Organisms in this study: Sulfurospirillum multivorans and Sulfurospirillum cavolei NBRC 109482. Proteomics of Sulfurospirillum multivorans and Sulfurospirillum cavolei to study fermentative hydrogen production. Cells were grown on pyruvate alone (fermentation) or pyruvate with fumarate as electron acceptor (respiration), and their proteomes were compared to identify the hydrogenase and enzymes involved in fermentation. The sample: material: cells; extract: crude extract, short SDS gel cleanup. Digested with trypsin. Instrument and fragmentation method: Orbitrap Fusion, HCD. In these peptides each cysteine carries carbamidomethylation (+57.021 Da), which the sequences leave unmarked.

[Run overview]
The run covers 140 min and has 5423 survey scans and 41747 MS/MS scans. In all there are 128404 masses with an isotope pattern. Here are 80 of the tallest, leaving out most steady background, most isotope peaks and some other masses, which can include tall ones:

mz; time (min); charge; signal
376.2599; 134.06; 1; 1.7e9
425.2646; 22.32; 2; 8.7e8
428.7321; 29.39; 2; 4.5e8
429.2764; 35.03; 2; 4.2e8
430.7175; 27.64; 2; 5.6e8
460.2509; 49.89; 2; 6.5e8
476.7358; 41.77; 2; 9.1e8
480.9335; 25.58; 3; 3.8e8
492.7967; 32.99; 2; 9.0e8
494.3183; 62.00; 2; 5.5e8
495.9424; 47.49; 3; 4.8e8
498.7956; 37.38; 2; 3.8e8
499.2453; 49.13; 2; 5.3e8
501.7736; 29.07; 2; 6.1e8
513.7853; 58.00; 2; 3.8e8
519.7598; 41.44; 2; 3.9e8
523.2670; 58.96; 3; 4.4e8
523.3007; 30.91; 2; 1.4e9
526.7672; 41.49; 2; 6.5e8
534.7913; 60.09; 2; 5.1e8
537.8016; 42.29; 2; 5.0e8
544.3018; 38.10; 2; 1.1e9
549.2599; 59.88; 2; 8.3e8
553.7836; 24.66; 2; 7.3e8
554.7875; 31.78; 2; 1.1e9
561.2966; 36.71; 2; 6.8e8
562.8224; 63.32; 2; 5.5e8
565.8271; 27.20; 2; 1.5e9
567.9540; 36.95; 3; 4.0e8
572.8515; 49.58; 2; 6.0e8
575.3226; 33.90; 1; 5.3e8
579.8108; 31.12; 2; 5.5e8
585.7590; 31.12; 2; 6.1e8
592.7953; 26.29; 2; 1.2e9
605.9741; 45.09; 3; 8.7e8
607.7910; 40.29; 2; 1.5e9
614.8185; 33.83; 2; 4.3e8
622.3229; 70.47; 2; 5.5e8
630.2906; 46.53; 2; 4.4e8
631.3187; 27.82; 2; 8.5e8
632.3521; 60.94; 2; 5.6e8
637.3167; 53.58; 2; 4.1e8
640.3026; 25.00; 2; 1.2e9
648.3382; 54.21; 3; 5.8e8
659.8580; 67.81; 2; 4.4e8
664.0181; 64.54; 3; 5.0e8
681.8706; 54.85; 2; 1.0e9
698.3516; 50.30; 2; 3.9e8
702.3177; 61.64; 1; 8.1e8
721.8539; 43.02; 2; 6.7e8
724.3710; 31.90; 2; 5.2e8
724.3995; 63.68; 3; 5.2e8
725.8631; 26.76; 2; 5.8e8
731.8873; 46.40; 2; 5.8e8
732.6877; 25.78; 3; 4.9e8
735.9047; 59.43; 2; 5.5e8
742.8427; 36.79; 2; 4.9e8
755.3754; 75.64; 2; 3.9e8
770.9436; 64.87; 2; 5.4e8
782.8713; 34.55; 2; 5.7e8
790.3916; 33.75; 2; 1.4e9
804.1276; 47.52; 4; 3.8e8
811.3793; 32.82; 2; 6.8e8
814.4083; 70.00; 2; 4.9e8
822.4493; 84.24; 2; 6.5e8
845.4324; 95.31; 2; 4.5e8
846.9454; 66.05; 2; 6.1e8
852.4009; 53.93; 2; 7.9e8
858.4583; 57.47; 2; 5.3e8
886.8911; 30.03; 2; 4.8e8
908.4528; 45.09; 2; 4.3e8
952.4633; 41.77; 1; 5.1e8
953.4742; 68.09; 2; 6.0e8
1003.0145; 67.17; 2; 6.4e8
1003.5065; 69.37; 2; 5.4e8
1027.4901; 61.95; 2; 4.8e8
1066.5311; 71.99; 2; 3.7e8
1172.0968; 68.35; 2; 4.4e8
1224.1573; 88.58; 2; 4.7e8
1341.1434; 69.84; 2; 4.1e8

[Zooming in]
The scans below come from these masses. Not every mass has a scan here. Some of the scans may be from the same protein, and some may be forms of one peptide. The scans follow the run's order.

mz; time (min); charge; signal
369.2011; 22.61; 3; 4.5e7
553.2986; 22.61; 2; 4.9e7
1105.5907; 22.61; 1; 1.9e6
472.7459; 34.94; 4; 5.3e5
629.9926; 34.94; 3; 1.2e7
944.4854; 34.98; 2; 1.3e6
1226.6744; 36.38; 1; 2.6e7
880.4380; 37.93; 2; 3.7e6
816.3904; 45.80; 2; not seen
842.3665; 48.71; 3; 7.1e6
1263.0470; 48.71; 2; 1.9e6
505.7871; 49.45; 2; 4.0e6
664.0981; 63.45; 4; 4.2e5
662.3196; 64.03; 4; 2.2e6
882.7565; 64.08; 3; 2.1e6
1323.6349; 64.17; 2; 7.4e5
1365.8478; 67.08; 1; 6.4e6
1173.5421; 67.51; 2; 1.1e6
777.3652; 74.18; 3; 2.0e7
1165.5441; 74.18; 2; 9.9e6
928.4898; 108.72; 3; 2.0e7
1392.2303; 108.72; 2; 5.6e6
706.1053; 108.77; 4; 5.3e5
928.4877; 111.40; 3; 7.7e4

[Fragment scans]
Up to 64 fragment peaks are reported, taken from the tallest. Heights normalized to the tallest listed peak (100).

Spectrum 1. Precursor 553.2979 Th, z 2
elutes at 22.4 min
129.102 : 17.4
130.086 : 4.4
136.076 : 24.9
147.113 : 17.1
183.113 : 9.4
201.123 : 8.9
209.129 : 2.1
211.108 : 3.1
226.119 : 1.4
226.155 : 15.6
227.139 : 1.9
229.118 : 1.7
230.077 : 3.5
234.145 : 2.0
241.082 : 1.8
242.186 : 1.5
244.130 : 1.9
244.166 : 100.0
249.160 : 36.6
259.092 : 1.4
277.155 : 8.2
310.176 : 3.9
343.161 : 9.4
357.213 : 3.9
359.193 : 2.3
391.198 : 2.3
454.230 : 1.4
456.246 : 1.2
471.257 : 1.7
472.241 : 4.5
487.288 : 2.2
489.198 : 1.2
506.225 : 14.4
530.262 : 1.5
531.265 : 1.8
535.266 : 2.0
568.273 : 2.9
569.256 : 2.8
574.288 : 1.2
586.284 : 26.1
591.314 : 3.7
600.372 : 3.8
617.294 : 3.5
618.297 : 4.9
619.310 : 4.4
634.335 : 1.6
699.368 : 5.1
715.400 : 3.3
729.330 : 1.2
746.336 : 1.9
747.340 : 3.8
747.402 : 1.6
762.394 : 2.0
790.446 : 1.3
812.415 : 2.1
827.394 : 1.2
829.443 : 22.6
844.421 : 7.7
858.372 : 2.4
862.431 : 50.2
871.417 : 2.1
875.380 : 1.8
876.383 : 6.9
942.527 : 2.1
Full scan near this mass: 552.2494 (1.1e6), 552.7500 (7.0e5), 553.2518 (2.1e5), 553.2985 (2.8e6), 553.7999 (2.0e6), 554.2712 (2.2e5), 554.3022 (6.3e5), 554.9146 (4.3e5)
Peak labels: [(147.113, "y1+ +K"), (244.166, "y2+ +P"), (359.193, "y3+ +D"), (487.288, "y4+ +K"), (600.372, "y5+ +L"), (715.400, "y6+ +D"), (829.443, "y7+ +N"), (942.527, "y8+ +I"), (277.155, "b2+ +YI"), (391.198, "b3+ +N"), (506.225, "b4+ +D"), (619.310, "b5+ +L"), (747.402, "b6+ +K"), (862.431, "b7+ +D"), (129.102, "y1-H2O+"), (130.086, "y1-NH3+"), (226.155, "y2-H2O+"), (227.139, "y2-NH3+"), (812.415, "y7-NH3+"), (489.198, "b4-NH3+"), (844.421, "b7-H2O+"), (249.160, "a2+"), (591.314, "a5+"), (201.123, "int(DL-CO)"), (229.118, "int(DL)"), (230.077, "int(ND)"), (242.186, "int(LK)"), (244.130, "int(KD)"), (343.161, "int(IND)"), (357.213, "int(DLK)"), (456.246, "int(INDL)"), (471.257, "int(NDLK)"), (472.241, "int(DLKD)"), (136.076, "Imm-Y")]
Top candidate: YINDLKDPK
ID confidence: firm, 99%
From: L-proline glycine betaine binding ABC transporter protein ProX (proX, A0AA86AIF1)

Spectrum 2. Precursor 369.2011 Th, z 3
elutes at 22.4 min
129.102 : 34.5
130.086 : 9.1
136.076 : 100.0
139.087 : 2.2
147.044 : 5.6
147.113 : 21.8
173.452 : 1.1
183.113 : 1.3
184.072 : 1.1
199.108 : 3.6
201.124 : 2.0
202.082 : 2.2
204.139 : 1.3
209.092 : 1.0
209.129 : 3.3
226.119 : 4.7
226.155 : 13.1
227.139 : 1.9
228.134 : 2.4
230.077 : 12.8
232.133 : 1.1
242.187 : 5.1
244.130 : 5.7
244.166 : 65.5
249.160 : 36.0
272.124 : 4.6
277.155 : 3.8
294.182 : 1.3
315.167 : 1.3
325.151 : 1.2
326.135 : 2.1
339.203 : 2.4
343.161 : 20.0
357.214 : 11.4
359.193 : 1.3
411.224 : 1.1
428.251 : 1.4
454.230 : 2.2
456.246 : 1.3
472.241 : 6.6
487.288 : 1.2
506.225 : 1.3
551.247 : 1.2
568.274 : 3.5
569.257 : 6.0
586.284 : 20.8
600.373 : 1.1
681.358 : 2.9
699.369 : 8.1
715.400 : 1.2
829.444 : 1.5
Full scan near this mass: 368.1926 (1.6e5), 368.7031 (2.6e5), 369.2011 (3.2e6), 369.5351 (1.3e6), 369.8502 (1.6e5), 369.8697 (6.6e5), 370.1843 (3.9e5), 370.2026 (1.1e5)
Same neutral mass as scan 1, in a different charge state and at about the same time. The peaks in common include that scan's b4+, y1+, y2+, y3+, y4+, y5+, y6+ and y7+.
Peak labels: [(147.113, "y1+ +K"), (244.166, "y2+ +P"), (359.193, "y3+ +D"), (487.288, "y4+ +K"), (600.373, "y5+ +L"), (715.400, "y6+ +D"), (829.444, "y7+ +N"), (277.155, "b2+ +YI"), (506.225, "b4+ +ND"), (129.102, "y1-H2O+"), (130.086, "y1-NH3+"), (226.155, "y2-H2O+"), (227.139, "y2-NH3+"), (249.160, "a2+"), (202.082, "int(ND-CO)"), (228.134, "int(IN)"), (230.077, "int(ND)"), (242.187, "int(LK)"), (244.130, "int(KD)"), (343.161, "int(IND)"), (357.214, "int(DLK)"), (456.246, "int(INDL)"), (472.241, "int(DLKD)"), (136.076, "Imm-Y")]
Top candidate: YINDLKDPK
ID confidence: firm, 99%
From: L-proline glycine betaine binding ABC transporter protein ProX (proX, A0AA86AIF1)

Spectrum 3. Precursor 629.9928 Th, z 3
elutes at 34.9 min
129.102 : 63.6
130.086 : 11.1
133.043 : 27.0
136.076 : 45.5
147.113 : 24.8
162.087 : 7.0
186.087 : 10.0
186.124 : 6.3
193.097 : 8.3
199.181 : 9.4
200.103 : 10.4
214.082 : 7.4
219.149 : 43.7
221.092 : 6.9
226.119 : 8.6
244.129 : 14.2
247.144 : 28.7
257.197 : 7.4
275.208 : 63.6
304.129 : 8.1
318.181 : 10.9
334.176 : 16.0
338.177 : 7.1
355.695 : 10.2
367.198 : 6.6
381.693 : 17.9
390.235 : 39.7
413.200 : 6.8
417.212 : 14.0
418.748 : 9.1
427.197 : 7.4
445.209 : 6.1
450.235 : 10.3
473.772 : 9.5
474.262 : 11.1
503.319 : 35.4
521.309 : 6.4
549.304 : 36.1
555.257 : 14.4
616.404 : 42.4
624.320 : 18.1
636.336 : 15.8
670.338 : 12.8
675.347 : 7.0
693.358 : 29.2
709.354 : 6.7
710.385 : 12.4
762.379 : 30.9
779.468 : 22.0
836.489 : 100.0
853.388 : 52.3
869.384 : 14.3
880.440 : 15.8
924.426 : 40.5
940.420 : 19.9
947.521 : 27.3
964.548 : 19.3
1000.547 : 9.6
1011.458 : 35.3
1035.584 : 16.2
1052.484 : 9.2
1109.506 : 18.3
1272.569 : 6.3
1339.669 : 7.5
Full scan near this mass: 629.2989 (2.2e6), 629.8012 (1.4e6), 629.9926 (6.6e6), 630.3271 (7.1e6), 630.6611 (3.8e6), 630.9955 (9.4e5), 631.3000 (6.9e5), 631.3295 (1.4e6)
Peak labels: [(147.113, "y1+ +K"), (275.208, "y2+ +K"), (390.235, "y3+ +D"), (503.319, "y4+ +I"), (616.404, "y5+ +L"), (779.468, "y6+ +Y"), (836.489, "y7+ +G"), (418.748, "y7++"), (964.548, "y8+ +Q"), (1035.584, "y9+ +A"), (1339.669, "y12+ +SGC"), (670.338, "y12++"), (880.440, "y16++"), (186.124, "b2+ +KG"), (450.235, "b4+ +TY"), (549.304, "b5+ +V"), (636.336, "b6+ +S"), (693.358, "b7+ +G"), (853.388, "b8+ +C"), (427.197, "b8++"), (924.426, "b9+ +A"), (1052.484, "b10+ +Q"), (1109.506, "b11+ +G"), (555.257, "b11++"), (1272.569, "b12+ +Y"), (129.102, "y1-H2O+"), (130.086, "y1-NH3+"), (257.197, "y2-H2O+"), (947.521, "y8-NH3+"), (473.772, "y8-H2O++"), (474.262, "y8-NH3++"), (675.347, "b7-H2O+"), (338.177, "b7-H2O++"), (521.309, "a5+"), (624.320, "prec-NH3+++"), (186.087, "int(QG)"), (193.097, "int(GY-CO)"), (200.103, "int(AQ)"), (221.092, "int(GY)"), (244.129, "int(DK)"), (334.176, "int(GYL)"), (133.043, "Imm-C(cam)"), (136.076, "Imm-Y")]
Top candidate: KGTYVSGCAQGYLIDKK
ID confidence: firm, 99%
From: L-proline glycine betaine binding ABC transporter protein ProX (proX, A0AA86AIF1)

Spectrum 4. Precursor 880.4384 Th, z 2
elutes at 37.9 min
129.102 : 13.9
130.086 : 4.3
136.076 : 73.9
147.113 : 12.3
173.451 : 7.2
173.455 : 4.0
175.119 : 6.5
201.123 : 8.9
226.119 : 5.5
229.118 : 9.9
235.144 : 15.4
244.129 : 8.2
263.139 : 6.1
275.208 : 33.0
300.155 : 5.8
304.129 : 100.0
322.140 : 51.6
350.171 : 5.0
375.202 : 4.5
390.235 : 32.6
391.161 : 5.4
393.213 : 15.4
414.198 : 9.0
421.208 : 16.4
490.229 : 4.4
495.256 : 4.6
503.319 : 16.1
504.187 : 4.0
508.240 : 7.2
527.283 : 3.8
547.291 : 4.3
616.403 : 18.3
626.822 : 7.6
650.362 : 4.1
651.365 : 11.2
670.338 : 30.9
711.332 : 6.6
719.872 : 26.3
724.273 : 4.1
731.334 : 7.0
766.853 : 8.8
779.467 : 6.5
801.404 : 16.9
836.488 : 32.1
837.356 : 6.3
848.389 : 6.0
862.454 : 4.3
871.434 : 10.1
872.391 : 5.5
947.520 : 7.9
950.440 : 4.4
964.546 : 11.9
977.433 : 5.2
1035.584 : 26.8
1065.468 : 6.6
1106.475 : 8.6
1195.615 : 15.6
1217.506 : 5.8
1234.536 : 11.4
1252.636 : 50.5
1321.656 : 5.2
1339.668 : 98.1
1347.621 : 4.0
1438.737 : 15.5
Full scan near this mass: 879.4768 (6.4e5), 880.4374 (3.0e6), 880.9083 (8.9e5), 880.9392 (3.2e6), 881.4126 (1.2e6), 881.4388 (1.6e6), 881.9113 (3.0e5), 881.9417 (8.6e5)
Compared with scan 3, this peptide measures about 128.09 Da lighter. The peaks in common include scan 3's y4+, y5+, y6+, y7+, y8+, y9+, y12+ and y12++. Shifted by that mass: scan 3's b4+ to 322.140 (b3+ here), b5+ to 421.208 (b4+ here), b6+ to 508.240 (b5+ here).
Peak labels: [(147.113, "y1+ +K"), (275.208, "y2+ +K"), (390.235, "y3+ +D"), (503.319, "y4+ +I"), (616.403, "y5+ +L"), (779.467, "y6+ +Y"), (836.488, "y7+ +G"), (964.546, "y8+ +Q"), (1035.584, "y9+ +A"), (1195.615, "y10+ +C"), (1252.636, "y11+ +G"), (626.822, "y11++"), (1339.668, "y12+ +S"), (670.338, "y12++"), (1438.737, "y13+ +V"), (719.872, "y13++"), (801.404, "y14++ +Y"), (322.140, "b3+ +GTY"), (421.208, "b4+ +V"), (508.240, "b5+ +S"), (129.102, "y1-H2O+"), (130.086, "y1-NH3+"), (947.520, "y8-NH3+"), (1321.656, "y12-H2O+"), (304.129, "b3-H2O+"), (490.229, "b5-H2O+"), (393.213, "a4+"), (871.434, "prec-H2O++"), (235.144, "int(YV-CO)"), (244.129, "int(DK)"), (263.139, "int(YV)"), (350.171, "int(YVS)"), (136.076, "Imm-Y")]
Top candidate: GTYVSGCAQGYLIDKK
ID confidence: firm, 99%
From: L-proline glycine betaine binding ABC transporter protein ProX (proX, A0AA86AIF1)
Apparently also in the isolation window: DLANIQEEHSEGFGSK (2+, m/z 880.91): b2+ 229.118, b3+ 300.155, b4+ 414.198, y5+ 495.256, b5+ 527.283, y7+ 711.332, y8+ 848.389, y9+ 977.433, y10+ 1106.475, y11+ 1234.536, y12+ 1347.621

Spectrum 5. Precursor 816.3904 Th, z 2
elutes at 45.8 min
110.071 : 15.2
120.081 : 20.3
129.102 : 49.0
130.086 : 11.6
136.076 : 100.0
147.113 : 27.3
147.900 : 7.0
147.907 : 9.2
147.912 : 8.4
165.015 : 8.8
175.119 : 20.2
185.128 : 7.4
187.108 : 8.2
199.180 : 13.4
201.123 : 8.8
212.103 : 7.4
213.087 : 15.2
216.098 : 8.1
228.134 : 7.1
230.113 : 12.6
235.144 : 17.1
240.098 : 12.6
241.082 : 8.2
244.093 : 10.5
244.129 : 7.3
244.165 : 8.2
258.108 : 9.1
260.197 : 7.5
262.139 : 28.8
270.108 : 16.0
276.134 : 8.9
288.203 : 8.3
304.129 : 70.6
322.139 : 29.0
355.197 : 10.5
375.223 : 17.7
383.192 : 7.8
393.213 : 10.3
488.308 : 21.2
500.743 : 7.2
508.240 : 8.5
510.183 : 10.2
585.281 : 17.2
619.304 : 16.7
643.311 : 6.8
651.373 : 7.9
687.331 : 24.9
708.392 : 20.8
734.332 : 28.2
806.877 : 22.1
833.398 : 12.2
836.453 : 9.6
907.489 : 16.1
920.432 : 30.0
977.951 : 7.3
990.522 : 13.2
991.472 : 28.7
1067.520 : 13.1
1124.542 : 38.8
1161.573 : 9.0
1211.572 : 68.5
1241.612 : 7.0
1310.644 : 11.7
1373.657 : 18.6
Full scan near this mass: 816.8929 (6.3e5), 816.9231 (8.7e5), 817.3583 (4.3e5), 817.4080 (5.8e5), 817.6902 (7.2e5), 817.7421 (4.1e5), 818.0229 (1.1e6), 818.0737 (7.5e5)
Compared with scan 4, this peptide measures about 128.10 Da lighter. The peaks in common include that scan's b3+, b5+ and y1+. Shifted by that mass: that scan's y3+ to 262.139 (y2+ here), y4+ to 375.223 (y3+ here), y5+ to 488.308 (y4+ here), y6+ to 651.373 (y5+ here), y7+ to 708.392 (y6+ here).
Peak labels: [(147.113, "y1+ +K"), (262.139, "y2+ +D"), (375.223, "y3+ +I"), (488.308, "y4+ +L"), (651.373, "y5+ +Y"), (708.392, "y6+ +G"), (836.453, "y7+ +Q"), (907.489, "y8+ +A"), (1067.520, "y9+ +C"), (1124.542, "y10+ +G"), (1211.572, "y11+ +S"), (1310.644, "y12+ +V"), (322.139, "b3+ +GTY"), (508.240, "b5+ +VS"), (129.102, "y1-H2O+"), (130.086, "y1-NH3+"), (244.129, "y2-H2O+"), (304.129, "b3-H2O+"), (187.108, "int(VS)"), (136.076, "Imm-Y")]
Top candidate: GTYVSGCAQGYLIDK
ID confidence: firm, 99%
From: L-proline glycine betaine binding ABC transporter protein ProX (proX, A0AA86AIF1)

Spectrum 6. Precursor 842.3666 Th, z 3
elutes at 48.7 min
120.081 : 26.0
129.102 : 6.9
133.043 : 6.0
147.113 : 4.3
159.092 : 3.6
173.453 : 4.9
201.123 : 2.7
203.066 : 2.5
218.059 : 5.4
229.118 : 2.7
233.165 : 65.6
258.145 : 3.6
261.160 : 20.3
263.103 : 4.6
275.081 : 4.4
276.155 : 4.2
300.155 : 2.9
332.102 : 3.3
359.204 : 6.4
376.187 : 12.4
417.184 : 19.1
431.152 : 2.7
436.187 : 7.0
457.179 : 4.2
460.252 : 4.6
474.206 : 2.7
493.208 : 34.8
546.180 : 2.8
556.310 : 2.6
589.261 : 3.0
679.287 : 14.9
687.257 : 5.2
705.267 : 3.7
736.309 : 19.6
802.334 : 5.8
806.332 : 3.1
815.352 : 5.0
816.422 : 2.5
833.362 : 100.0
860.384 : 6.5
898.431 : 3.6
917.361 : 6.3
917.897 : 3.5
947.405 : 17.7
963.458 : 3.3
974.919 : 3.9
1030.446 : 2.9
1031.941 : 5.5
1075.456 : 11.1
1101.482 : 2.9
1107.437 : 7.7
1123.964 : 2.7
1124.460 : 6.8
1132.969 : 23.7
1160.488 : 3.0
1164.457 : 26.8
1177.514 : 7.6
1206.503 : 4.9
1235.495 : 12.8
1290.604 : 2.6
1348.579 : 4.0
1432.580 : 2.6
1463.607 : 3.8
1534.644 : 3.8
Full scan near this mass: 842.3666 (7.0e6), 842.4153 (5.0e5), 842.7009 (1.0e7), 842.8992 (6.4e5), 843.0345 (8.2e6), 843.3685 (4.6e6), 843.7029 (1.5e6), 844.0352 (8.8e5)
Peak labels: [(147.113, "y1+ +K"), (276.155, "y2+ +E"), (436.187, "y3+ +C"), (493.208, "y4+ +G"), (679.287, "y5+ +W"), (736.309, "y6+ +G"), (833.362, "y7+ +P"), (417.184, "y7++"), (947.405, "y8+ +N"), (474.206, "y8++"), (1107.437, "y9+ +C"), (1164.457, "y10+ +G"), (1235.495, "y11+ +A"), (1348.579, "y12+ +L"), (1463.607, "y13+ +D"), (1534.644, "y14+ +A"), (860.384, "y16++ +GK"), (917.897, "y17++ +D"), (974.919, "y18++ +N"), (1031.941, "y19++ +N"), (1075.456, "y20++ +S"), (1132.969, "y21++ +D"), (1206.503, "y22++ +F"), (261.160, "b2+ +LF"), (376.187, "b3+ +D"), (806.332, "b7+"), (1177.514, "b11+"), (589.261, "b11++"), (1290.604, "b12+ +L"), (129.102, "y1-H2O+"), (258.145, "y2-H2O+"), (815.352, "y7-H2O+"), (1123.964, "y21-H2O++"), (1124.460, "y21-NH3++"), (1160.488, "b11-NH3+"), (233.165, "a2+"), (201.123, "int(DL-CO)"), (203.066, "int(DS)"), (218.059, "int(GC)"), (229.118, "int(DL)"), (263.103, "int(FD)"), (275.081, "int(CN)"), (300.155, "int(ADL)"), (332.102, "int(GCN)"), (431.152, "int(DSNN)"), (687.257, "int(PGWGCE)"), (120.081, "Imm-F"), (133.043, "Imm-C(cam)"), (159.092, "Imm-W")]
Top candidate: LFDSNNDGKADLAGCNPGWGCEK
ID confidence: firm, 99%
From: L-proline glycine betaine binding ABC transporter protein ProX (proX, A0AA86AIF1)

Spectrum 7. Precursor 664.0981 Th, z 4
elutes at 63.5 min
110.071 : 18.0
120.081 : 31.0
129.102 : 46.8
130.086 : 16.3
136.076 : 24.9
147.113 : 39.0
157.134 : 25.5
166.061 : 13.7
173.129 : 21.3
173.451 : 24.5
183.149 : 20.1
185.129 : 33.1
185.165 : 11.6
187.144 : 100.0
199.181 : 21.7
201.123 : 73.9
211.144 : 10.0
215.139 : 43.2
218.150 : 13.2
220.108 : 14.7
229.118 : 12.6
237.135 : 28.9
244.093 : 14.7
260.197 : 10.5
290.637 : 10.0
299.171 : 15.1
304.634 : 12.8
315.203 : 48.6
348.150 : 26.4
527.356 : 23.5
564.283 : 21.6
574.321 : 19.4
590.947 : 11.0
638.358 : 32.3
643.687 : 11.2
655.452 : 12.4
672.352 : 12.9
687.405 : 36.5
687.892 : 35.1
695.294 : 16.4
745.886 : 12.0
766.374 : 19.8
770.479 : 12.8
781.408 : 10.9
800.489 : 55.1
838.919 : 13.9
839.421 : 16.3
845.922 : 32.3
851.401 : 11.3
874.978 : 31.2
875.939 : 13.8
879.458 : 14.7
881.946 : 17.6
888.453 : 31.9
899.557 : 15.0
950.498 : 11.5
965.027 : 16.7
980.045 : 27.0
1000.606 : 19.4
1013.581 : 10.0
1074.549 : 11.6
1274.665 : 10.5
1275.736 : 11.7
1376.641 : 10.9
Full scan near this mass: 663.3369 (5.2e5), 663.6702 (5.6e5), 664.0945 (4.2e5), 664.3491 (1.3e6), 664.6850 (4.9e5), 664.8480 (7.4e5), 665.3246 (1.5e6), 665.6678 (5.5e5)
Peak labels: [(147.113, "y1+ +K"), (260.197, "y2+ +L"), (574.321, "y5+ +NEA"), (687.405, "y6+ +I"), (800.489, "y7+ +I"), (899.557, "y8+ +V"), (1000.606, "y9+ +T"), (1275.736, "y11+ +FQ"), (874.978, "y15++"), (980.045, "y17++ +PI"), (237.135, "b2+ +VH"), (304.634, "b5++ +SM(ox)H"), (695.294, "b6+ +S"), (348.150, "b6++"), (129.102, "y1-H2O+"), (130.086, "y1-NH3+"), (110.071, "Imm-H"), (120.081, "Imm-F")]
Top candidate: VHSM(ox)HSPISEEKFQTVIINEALK
ID confidence: firm, 99%
From: L-proline glycine betaine binding ABC transporter protein ProX (proX, A0AA86AIF1)

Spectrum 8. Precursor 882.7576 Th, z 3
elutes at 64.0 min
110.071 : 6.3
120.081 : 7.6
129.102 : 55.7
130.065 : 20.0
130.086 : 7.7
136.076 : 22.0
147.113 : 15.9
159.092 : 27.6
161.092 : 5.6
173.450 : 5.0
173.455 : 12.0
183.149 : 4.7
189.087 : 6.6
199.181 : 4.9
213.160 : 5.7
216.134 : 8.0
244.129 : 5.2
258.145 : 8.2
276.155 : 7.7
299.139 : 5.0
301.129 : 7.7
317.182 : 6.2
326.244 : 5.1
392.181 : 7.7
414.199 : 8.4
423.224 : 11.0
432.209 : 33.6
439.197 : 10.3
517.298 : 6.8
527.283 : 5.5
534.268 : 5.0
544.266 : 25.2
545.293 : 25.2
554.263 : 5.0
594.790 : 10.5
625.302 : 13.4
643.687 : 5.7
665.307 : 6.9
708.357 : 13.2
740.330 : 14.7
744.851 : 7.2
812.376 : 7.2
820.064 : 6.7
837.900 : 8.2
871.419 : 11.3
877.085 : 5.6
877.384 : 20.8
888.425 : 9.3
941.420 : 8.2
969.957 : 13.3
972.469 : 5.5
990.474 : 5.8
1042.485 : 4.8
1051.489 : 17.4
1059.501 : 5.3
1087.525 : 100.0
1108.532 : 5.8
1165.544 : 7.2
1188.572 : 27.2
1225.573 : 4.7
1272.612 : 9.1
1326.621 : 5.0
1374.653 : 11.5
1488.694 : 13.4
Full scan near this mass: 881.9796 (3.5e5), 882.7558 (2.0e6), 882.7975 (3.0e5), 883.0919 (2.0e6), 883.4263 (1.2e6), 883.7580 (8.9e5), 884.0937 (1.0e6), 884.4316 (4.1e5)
Peak labels: [(147.113, "y1+ +K"), (276.155, "y2+ +E"), (423.224, "y3+ +F"), (554.263, "y4+ +M"), (625.302, "y5+ +A"), (740.330, "y6+ +D"), (877.384, "y7+ +H"), (439.197, "y7++"), (990.474, "y8+ +L"), (1087.525, "y9+ +P"), (544.266, "y9++"), (1188.572, "y10+ +T"), (594.790, "y10++"), (1374.653, "y11+ +W"), (1488.694, "y12+ +N"), (744.851, "y12++"), (837.900, "y14++ +SV"), (888.425, "y15++ +T"), (969.957, "y16++ +Y"), (1051.489, "y17++ +Y"), (1165.544, "y19++ +DI"), (820.064, "y20+++ +K"), (189.087, "b2+ +TS"), (317.182, "b3+ +K"), (432.209, "b4+ +D"), (545.293, "b5+ +I"), (708.357, "b6+ +Y"), (871.419, "b7+ +Y"), (972.469, "b8+ +T"), (1059.501, "b9+ +S"), (1272.612, "b11+ +VN"), (129.102, "y1-H2O+"), (130.086, "y1-NH3+"), (258.145, "y2-H2O+"), (414.199, "b4-H2O+"), (527.283, "b5-H2O+"), (161.092, "a2+"), (517.298, "a5+"), (877.085, "prec-NH3+++"), (216.134, "int(SK)"), (244.129, "int(KD)"), (301.129, "int(NW)"), (392.181, "int(DIY)"), (534.268, "int(PLHDA)"), (665.307, "int(PLHDAM)"), (110.071, "Imm-H"), (120.081, "Imm-F"), (136.076, "Imm-Y")]
Top candidate: TSKDIYYTSVNWTPLHDAMFEK
ID confidence: firm, 99%
From: L-proline glycine betaine binding ABC transporter protein ProX (proX, A0AA86AIF1)

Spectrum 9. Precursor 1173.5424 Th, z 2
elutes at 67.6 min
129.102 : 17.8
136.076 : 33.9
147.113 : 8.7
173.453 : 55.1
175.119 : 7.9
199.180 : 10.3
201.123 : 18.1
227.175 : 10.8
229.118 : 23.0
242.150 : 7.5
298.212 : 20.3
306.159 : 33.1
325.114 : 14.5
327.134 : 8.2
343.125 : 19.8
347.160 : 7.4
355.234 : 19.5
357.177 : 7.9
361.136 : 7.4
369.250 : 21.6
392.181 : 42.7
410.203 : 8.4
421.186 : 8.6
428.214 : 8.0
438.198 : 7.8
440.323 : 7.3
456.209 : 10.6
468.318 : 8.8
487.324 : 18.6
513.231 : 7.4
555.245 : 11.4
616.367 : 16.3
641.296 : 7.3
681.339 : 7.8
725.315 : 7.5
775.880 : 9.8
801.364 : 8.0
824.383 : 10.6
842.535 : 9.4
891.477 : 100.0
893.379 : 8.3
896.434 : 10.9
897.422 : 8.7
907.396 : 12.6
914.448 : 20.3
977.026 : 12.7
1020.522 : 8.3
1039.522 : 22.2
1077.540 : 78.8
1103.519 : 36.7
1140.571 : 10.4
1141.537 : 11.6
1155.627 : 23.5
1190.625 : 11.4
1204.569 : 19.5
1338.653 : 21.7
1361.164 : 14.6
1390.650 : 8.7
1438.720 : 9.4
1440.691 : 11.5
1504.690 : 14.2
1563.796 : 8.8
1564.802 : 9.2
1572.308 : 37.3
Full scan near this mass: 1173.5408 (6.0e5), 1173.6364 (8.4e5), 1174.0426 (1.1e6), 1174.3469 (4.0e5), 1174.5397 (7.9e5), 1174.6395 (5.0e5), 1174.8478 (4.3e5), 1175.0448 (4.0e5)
Peak labels: [(147.113, "y1+ +K"), (641.296, "y5+"), (893.379, "y7+ +HD"), (1103.519, "y9+ +PL"), (1204.569, "y10+ +T"), (1390.650, "y11+ +W"), (1504.690, "y12+ +N"), (229.118, "b2+ +DI"), (392.181, "b3+ +Y"), (555.245, "b4+ +Y"), (129.102, "y1-H2O+"), (1039.522, "y9-CH4SO+"), (1140.571, "y10-CH4SO+"), (1440.691, "y12-CH4SO+"), (725.315, "b6-H2O+"), (824.383, "b7-H2O+"), (201.123, "a2+"), (1141.537, "prec-CH4SO++"), (136.076, "Imm-Y")]
Top candidate: DIYYTSVNWTPLHDAM(ox)FEK
ID confidence: firm, 99%
From: L-proline glycine betaine binding ABC transporter protein ProX (proX, A0AA86AIF1)

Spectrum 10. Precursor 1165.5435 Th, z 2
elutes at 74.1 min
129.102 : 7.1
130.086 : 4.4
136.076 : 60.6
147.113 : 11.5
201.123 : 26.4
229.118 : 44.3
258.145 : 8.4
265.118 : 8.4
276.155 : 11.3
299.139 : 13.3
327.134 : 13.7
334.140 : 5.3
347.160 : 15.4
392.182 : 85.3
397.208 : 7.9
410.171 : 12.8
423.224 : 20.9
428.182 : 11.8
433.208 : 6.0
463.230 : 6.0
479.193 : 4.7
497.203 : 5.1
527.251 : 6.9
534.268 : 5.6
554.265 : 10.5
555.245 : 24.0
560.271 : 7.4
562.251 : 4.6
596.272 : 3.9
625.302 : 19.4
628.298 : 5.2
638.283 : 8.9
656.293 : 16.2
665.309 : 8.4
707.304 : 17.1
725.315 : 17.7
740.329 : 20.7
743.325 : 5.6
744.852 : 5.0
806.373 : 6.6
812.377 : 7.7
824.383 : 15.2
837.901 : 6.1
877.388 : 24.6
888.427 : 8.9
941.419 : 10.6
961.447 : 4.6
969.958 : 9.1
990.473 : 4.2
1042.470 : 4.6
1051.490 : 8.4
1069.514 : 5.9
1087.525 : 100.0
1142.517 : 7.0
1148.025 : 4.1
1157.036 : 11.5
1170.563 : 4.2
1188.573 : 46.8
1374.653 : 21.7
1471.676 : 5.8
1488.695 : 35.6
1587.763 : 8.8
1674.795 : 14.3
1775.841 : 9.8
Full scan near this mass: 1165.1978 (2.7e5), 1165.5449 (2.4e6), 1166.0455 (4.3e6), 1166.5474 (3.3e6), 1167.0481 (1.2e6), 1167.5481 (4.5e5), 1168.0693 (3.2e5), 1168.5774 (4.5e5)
Compared with scan 9, the neutral mass is about 16.00 Da lighter. Recurring here: that scan's b2+, b3+, b4+ and y1+. Moved by the same mass: scan 9's y5+ to 625.302, y7+ to 877.388, y9+ to 1087.525, y10+ to 1188.573, y11+ to 1374.653.
Peak labels: [(147.113, "y1+ +K"), (276.155, "y2+ +E"), (423.224, "y3+ +F"), (554.265, "y4+ +M"), (625.302, "y5+ +A"), (740.329, "y6+ +D"), (877.388, "y7+ +H"), (990.473, "y8+ +L"), (1087.525, "y9+ +P"), (1188.573, "y10+ +T"), (1374.653, "y11+ +W"), (1488.695, "y12+ +N"), (744.852, "y12++"), (1587.763, "y13+ +V"), (1674.795, "y14+ +S"), (837.901, "y14++"), (1775.841, "y15+ +T"), (888.427, "y15++"), (969.958, "y16++ +Y"), (1051.490, "y17++ +Y"), (229.118, "b2+ +DI"), (392.182, "b3+ +Y"), (555.245, "b4+ +Y"), (656.293, "b5+ +T"), (743.325, "b6+ +S"), (1142.517, "b9+ +VNW"), (129.102, "y1-H2O+"), (130.086, "y1-NH3+"), (258.145, "y2-H2O+"), (1069.514, "y9-H2O+"), (1170.563, "y10-H2O+"), (1471.676, "y12-NH3+"), (961.447, "y16-NH3++"), (638.283, "b5-H2O+"), (725.315, "b6-H2O+"), (824.383, "b7-H2O+"), (201.123, "a2+"), (527.251, "a4+"), (628.298, "a5+"), (1157.036, "prec-NH3++"), (265.118, "int(YT)"), (299.139, "int(YY-CO)"), (327.134, "int(YY)"), (410.171, "int(YYT-H2O)"), (428.182, "int(YYT)"), (463.230, "int(PLHD)"), (479.193, "int(AMFE)"), (534.268, "int(PLHDA)"), (665.309, "int(PLHDAM)"), (136.076, "Imm-Y")]
Top candidate: DIYYTSVNWTPLHDAMFEK
ID confidence: firm, 99%
From: L-proline glycine betaine binding ABC transporter protein ProX (proX, A0AA86AIF1)

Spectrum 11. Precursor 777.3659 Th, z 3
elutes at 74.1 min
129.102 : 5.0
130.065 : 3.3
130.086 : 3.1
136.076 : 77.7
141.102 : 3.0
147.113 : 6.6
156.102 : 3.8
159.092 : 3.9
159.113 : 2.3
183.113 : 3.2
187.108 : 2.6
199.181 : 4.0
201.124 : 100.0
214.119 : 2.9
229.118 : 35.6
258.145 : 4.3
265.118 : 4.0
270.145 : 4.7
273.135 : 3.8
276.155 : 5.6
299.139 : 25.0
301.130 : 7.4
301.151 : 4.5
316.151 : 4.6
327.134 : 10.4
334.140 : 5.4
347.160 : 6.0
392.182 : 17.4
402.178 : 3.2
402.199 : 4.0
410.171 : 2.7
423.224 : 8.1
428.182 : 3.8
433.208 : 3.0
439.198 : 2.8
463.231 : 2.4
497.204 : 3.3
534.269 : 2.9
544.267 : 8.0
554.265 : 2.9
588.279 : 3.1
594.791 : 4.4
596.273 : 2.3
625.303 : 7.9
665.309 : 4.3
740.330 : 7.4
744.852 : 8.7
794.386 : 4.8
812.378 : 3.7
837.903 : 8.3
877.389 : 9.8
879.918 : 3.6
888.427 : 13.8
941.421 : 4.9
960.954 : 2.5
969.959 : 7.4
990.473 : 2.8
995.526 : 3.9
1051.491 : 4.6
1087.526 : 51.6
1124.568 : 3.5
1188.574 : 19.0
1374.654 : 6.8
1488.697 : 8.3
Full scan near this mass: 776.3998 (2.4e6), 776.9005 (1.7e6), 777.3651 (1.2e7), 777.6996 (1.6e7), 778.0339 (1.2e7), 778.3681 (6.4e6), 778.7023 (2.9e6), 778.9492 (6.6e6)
Same neutral mass as scan 10, in a different charge state and at about the same time. Shared peaks include that scan's y10+, y11+, y12+, y12++, y14++, y15++, y16++ and y17++.
Peak labels: [(147.113, "y1+ +K"), (276.155, "y2+ +E"), (423.224, "y3+ +F"), (554.265, "y4+ +M"), (625.303, "y5+ +A"), (740.330, "y6+ +D"), (877.389, "y7+ +H"), (439.198, "y7++"), (990.473, "y8+ +L"), (1087.526, "y9+ +P"), (544.267, "y9++"), (1188.574, "y10+ +T"), (594.791, "y10++"), (1374.654, "y11+ +W"), (1488.697, "y12+ +N"), (744.852, "y12++"), (794.386, "y13++ +V"), (837.903, "y14++ +S"), (888.427, "y15++ +T"), (969.959, "y16++ +Y"), (1051.491, "y17++ +Y"), (229.118, "b2+ +DI"), (392.182, "b3+ +Y"), (129.102, "y1-H2O+"), (130.086, "y1-NH3+"), (258.145, "y2-H2O+"), (960.954, "y16-H2O++"), (879.918, "b15-H2O++"), (201.124, "a2+"), (159.113, "int(SV-CO)"), (187.108, "int(SV)"), (214.119, "int(VN)"), (265.118, "int(YT)"), (273.135, "int(NW-CO)"), (299.139, "int(YY-CO)"), (301.130, "int(NW)"), (301.151, "int(SVN)"), (327.134, "int(YY)"), (402.178, "int(NWT)"), (402.199, "int(TSVN)"), (410.171, "int(YYT-H2O)"), (428.182, "int(YYT)"), (463.231, "int(PLHD)"), (534.269, "int(PLHDA)"), (665.309, "int(PLHDAM)"), (136.076, "Imm-Y"), (159.092, "Imm-W")]
Top candidate: DIYYTSVNWTPLHDAMFEK
ID confidence: firm, 99%
From: L-proline glycine betaine binding ABC transporter protein ProX (proX, A0AA86AIF1)

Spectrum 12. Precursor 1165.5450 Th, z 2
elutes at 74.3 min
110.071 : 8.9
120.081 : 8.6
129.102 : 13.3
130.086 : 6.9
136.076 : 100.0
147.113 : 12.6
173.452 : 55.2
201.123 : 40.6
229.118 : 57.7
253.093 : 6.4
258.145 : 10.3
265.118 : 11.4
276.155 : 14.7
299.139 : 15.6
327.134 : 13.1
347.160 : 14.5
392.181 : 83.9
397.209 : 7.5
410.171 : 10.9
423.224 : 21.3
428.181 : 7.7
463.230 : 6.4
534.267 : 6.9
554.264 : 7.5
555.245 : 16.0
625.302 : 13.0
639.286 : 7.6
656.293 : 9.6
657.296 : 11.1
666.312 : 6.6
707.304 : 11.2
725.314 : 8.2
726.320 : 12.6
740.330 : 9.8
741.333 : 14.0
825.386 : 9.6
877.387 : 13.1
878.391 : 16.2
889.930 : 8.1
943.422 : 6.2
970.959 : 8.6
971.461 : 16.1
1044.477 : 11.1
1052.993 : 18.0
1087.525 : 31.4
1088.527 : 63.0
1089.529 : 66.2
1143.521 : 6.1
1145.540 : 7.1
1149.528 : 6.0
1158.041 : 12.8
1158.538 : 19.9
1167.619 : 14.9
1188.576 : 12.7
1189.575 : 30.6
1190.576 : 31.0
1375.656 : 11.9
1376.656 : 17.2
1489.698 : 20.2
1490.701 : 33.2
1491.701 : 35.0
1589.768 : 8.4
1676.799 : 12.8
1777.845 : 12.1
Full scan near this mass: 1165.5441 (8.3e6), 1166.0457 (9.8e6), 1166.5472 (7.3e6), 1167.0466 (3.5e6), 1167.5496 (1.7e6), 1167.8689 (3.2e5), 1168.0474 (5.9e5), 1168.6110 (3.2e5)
The same neutral mass as scan 11, in a different charge state and at about the same time. Shared peaks include scan 11's y2+, y3+, y4+, y5+, y6+, y7+, y9+ and y10+.
Peak labels: [(147.113, "y1+ +K"), (276.155, "y2+ +E"), (423.224, "y3+ +F"), (554.264, "y4+ +M"), (625.302, "y5+ +A"), (740.330, "y6+ +D"), (877.387, "y7+ +H"), (1087.525, "y9+ +PL"), (1188.576, "y10+ +T"), (229.118, "b2+ +DI"), (392.181, "b3+ +Y"), (555.245, "b4+ +Y"), (656.293, "b5+ +T"), (129.102, "y1-H2O+"), (130.086, "y1-NH3+"), (258.145, "y2-H2O+"), (725.314, "b6-H2O+"), (201.123, "a2+"), (410.171, "int(YYT-H2O)"), (428.181, "int(YYT)"), (463.230, "int(PLHD)"), (534.267, "int(PLHDA)"), (110.071, "Imm-H"), (120.081, "Imm-F"), (136.076, "Imm-Y")]
Top candidate: DIYYTSVNWTPLHDAMFEK
ID confidence: firm, 99%
From: L-proline glycine betaine binding ABC transporter protein ProX (proX, A0AA86AIF1)

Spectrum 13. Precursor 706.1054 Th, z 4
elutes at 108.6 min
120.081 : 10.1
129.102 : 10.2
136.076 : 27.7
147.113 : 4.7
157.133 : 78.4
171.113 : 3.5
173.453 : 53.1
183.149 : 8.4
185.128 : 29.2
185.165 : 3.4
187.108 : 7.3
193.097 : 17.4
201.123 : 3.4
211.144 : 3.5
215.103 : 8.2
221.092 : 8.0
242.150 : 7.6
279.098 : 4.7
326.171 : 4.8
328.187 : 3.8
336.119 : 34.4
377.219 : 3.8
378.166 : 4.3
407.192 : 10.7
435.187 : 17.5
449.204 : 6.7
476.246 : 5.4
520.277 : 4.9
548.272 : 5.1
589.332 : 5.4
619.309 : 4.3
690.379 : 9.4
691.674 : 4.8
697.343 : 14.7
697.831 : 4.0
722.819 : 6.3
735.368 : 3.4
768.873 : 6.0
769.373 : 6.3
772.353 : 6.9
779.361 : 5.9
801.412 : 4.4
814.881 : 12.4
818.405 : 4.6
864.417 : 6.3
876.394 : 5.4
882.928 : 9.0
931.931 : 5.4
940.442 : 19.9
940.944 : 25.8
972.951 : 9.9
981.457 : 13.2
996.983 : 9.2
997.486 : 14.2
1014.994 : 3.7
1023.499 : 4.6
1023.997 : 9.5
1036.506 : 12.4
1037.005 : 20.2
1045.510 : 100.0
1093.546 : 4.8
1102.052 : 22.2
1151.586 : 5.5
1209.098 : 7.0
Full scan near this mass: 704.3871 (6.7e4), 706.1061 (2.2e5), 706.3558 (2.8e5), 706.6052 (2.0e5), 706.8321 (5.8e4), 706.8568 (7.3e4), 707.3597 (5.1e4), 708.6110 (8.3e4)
Peak labels: nothing assigned
Top candidate: no peptide assigned

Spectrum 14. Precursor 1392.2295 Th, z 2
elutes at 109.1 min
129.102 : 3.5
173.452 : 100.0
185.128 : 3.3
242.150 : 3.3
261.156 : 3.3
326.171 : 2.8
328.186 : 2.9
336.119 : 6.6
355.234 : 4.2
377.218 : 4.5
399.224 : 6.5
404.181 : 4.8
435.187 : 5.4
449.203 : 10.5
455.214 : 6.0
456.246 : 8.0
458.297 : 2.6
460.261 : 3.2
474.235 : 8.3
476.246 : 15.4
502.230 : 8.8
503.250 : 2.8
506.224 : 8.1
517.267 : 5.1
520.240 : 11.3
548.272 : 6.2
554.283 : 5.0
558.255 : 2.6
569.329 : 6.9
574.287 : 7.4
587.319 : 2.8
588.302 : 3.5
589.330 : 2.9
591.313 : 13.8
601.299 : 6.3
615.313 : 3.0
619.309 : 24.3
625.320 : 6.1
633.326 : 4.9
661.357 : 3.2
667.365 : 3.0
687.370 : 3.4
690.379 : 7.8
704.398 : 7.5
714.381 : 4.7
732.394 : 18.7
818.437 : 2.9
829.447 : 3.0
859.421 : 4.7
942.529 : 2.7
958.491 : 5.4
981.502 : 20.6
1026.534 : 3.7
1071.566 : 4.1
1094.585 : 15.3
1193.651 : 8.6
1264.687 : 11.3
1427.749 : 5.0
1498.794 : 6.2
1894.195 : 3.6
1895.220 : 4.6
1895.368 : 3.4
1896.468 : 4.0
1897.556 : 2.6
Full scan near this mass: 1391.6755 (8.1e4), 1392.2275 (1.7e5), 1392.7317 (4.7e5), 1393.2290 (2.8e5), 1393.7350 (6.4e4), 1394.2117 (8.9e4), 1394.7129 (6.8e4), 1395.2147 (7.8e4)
Peak labels: [(261.156, "y2+ +NK"), (476.246, "y4+ +SQ"), (589.330, "y5+ +I"), (690.379, "y6+ +T"), (818.437, "y7+ +Q"), (981.502, "y8+ +Y"), (1094.585, "y9+ +I"), (1193.651, "y10+ +V"), (1264.687, "y11+ +A"), (1427.749, "y12+ +Y"), (714.381, "y12++"), (1498.794, "y13+ +A"), (1026.534, "y18++"), (185.128, "b2+ +AL"), (242.150, "b3+ +G"), (520.240, "b5+ +YD"), (619.309, "b6+ +V"), (732.394, "b7+ +L"), (829.447, "b8+ +P"), (942.529, "b9+ +I"), (129.102, "y1-H2O+"), (502.230, "b5-H2O+"), (601.299, "b6-H2O+"), (591.313, "a6+"), (704.398, "a7+"), (326.171, "int(PID)"), (328.186, "int(DVL)"), (336.119, "int(GYD)"), (435.187, "int(GYDV)"), (449.203, "int(LGYD)"), (455.214, "int(PIDE)"), (554.283, "int(PIDEV)"), (625.320, "int(PIDEVA)")]
Top candidate: ALGYDVLPIDEVAYAVIYQTISQNK
ID confidence: firm, 99%
From: L-proline glycine betaine binding ABC transporter protein ProX (proX, A0AA86AIF1)

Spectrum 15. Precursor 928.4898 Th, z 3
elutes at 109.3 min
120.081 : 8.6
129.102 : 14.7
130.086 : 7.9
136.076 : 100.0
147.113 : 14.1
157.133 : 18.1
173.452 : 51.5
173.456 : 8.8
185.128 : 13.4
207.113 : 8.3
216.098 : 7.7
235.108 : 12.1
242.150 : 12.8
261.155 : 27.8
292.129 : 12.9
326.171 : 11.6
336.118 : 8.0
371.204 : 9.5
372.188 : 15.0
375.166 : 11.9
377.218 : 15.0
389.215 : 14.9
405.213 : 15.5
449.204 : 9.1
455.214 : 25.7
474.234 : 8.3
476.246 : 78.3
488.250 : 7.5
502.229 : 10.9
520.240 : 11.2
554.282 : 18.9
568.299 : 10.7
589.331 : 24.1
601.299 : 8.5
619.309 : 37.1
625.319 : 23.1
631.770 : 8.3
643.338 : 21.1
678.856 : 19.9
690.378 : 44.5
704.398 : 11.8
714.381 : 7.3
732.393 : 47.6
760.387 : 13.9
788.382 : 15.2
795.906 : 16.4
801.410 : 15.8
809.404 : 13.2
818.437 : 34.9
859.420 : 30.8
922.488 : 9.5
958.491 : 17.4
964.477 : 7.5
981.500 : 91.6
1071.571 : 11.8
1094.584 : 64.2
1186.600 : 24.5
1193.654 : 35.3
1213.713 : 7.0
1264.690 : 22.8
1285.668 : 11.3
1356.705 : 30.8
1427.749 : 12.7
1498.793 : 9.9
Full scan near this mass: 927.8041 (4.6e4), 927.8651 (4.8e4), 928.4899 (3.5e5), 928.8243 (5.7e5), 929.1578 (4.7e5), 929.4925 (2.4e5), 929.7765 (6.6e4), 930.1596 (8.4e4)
The same neutral mass as scan 14, in a different charge state and at about the same time. The peaks in common include that scan's y7+, y8+, y9+, y10+, y11+, y12+, y12++ and y13+.
Peak labels: [(147.113, "y1+ +K"), (261.155, "y2+ +N"), (389.215, "y3+ +Q"), (476.246, "y4+ +S"), (589.331, "y5+ +I"), (690.378, "y6+ +T"), (818.437, "y7+ +Q"), (981.500, "y8+ +Y"), (1094.584, "y9+ +I"), (1193.654, "y10+ +V"), (1264.690, "y11+ +A"), (1427.749, "y12+ +Y"), (714.381, "y12++"), (1498.793, "y13+ +A"), (185.128, "b2+ +AL"), (242.150, "b3+ +G"), (405.213, "b4+ +Y"), (520.240, "b5+ +D"), (619.309, "b6+ +V"), (732.393, "b7+ +L"), (1186.600, "b11+"), (1285.668, "b12+ +V"), (1356.705, "b13+ +A"), (129.102, "y1-H2O+"), (130.086, "y1-NH3+"), (371.204, "y3-H2O+"), (372.188, "y3-NH3+"), (801.410, "y7-NH3+"), (964.477, "y8-NH3+"), (502.229, "b5-H2O+"), (601.299, "b6-H2O+"), (157.133, "a2+"), (377.218, "a4+"), (704.398, "a7+"), (922.488, "prec-H2O+++"), (207.113, "int(AY-CO)"), (216.098, "int(SQ)"), (235.108, "int(AY)"), (292.129, "int(YQ)"), (326.171, "int(PID)"), (336.118, "int(GYD)"), (449.204, "int(LGYD)"), (455.214, "int(PIDE)"), (554.282, "int(PIDEV)"), (625.319, "int(PIDEVA)"), (136.076, "Imm-Y")]
Top candidate: ALGYDVLPIDEVAYAVIYQTISQNK
ID confidence: firm, 99%
From: L-proline glycine betaine binding ABC transporter protein ProX (proX, A0AA86AIF1)

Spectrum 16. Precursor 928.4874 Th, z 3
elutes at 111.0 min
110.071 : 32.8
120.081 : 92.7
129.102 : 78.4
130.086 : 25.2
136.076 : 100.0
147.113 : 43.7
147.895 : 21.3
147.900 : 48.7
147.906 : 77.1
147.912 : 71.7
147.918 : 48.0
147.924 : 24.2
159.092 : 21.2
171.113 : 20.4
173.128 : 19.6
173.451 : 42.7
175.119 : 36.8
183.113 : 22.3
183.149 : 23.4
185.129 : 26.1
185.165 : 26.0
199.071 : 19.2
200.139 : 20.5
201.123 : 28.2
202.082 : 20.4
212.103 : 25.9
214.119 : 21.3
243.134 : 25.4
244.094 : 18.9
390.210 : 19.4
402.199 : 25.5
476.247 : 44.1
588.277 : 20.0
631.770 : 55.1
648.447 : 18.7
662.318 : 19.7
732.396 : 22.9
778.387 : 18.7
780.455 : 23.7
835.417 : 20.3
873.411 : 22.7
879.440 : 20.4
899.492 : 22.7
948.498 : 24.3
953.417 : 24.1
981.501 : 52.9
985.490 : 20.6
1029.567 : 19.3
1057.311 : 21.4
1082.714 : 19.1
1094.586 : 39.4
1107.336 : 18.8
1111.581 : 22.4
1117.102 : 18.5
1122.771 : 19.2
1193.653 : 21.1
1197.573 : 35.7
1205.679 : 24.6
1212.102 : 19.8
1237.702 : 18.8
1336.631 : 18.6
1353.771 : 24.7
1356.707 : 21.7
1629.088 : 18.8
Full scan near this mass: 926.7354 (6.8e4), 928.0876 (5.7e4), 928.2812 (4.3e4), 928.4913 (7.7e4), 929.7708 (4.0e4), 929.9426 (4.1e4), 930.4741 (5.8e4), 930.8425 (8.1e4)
The same neutral mass as scan 14, at another charge, but 2 min later. Recurring here: scan 14's b2+, b7+, y4+, y8+, y9+ and y10+.
Peak labels: [(147.113, "y1+ +K"), (476.247, "y4+ +SQN"), (981.501, "y8+"), (1094.586, "y9+ +I"), (1193.653, "y10+ +V"), (185.129, "b2+ +AL"), (732.396, "b7+"), (1356.707, "b13+"), (129.102, "y1-H2O+"), (130.086, "y1-NH3+"), (136.076, "Imm-Y")]
Top candidate: ALGYDVLPIDEVAYAVIYQTISQNK
ID confidence: good, 90%
From: L-proline glycine betaine binding ABC transporter protein ProX (proX, A0AA86AIF1)

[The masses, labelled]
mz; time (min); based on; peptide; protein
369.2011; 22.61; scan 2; YINDLKDPK; proX
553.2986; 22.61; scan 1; YINDLKDPK; proX
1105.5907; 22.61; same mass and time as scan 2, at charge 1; YINDLKDPK; proX
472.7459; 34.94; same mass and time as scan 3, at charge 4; KGTYVSGCAQGYLIDKK; proX
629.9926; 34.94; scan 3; KGTYVSGCAQGYLIDKK; proX
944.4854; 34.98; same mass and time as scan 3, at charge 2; KGTYVSGCAQGYLIDKK; proX
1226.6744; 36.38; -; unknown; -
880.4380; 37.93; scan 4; GTYVSGCAQGYLIDKK; proX
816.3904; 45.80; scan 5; GTYVSGCAQGYLIDK; proX
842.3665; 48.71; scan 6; LFDSNNDGKADLAGCNPGWGCEK; proX
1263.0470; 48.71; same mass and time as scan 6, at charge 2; LFDSNNDGKADLAGCNPGWGCEK; proX
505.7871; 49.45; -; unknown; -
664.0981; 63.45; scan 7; VHSM(ox)HSPISEEKFQTVIINEALK; proX
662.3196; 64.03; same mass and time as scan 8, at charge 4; TSKDIYYTSVNWTPLHDAMFEK; proX
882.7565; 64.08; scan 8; TSKDIYYTSVNWTPLHDAMFEK; proX
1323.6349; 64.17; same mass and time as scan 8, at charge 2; TSKDIYYTSVNWTPLHDAMFEK; proX
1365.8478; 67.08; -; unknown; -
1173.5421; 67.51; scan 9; DIYYTSVNWTPLHDAM(ox)FEK; proX
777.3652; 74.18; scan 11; DIYYTSVNWTPLHDAMFEK; proX
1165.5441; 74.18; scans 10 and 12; DIYYTSVNWTPLHDAMFEK; proX
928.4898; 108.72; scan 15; ALGYDVLPIDEVAYAVIYQTISQNK; proX
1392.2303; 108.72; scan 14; ALGYDVLPIDEVAYAVIYQTISQNK; proX
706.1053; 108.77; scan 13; unknown; -
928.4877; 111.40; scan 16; ALGYDVLPIDEVAYAVIYQTISQNK; proX

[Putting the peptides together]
- Scans 1, 2, 3, 4, 5, 6, 7, 8, 9, 10, 11, 12, 14, 15 and 16: 9 peptides of L-proline glycine betaine binding ABC transporter protein ProX (proX, A0AA86AIF1). These scans cover residues 34-103, 113-129, 138-146 and 150-172 of its 335 residues.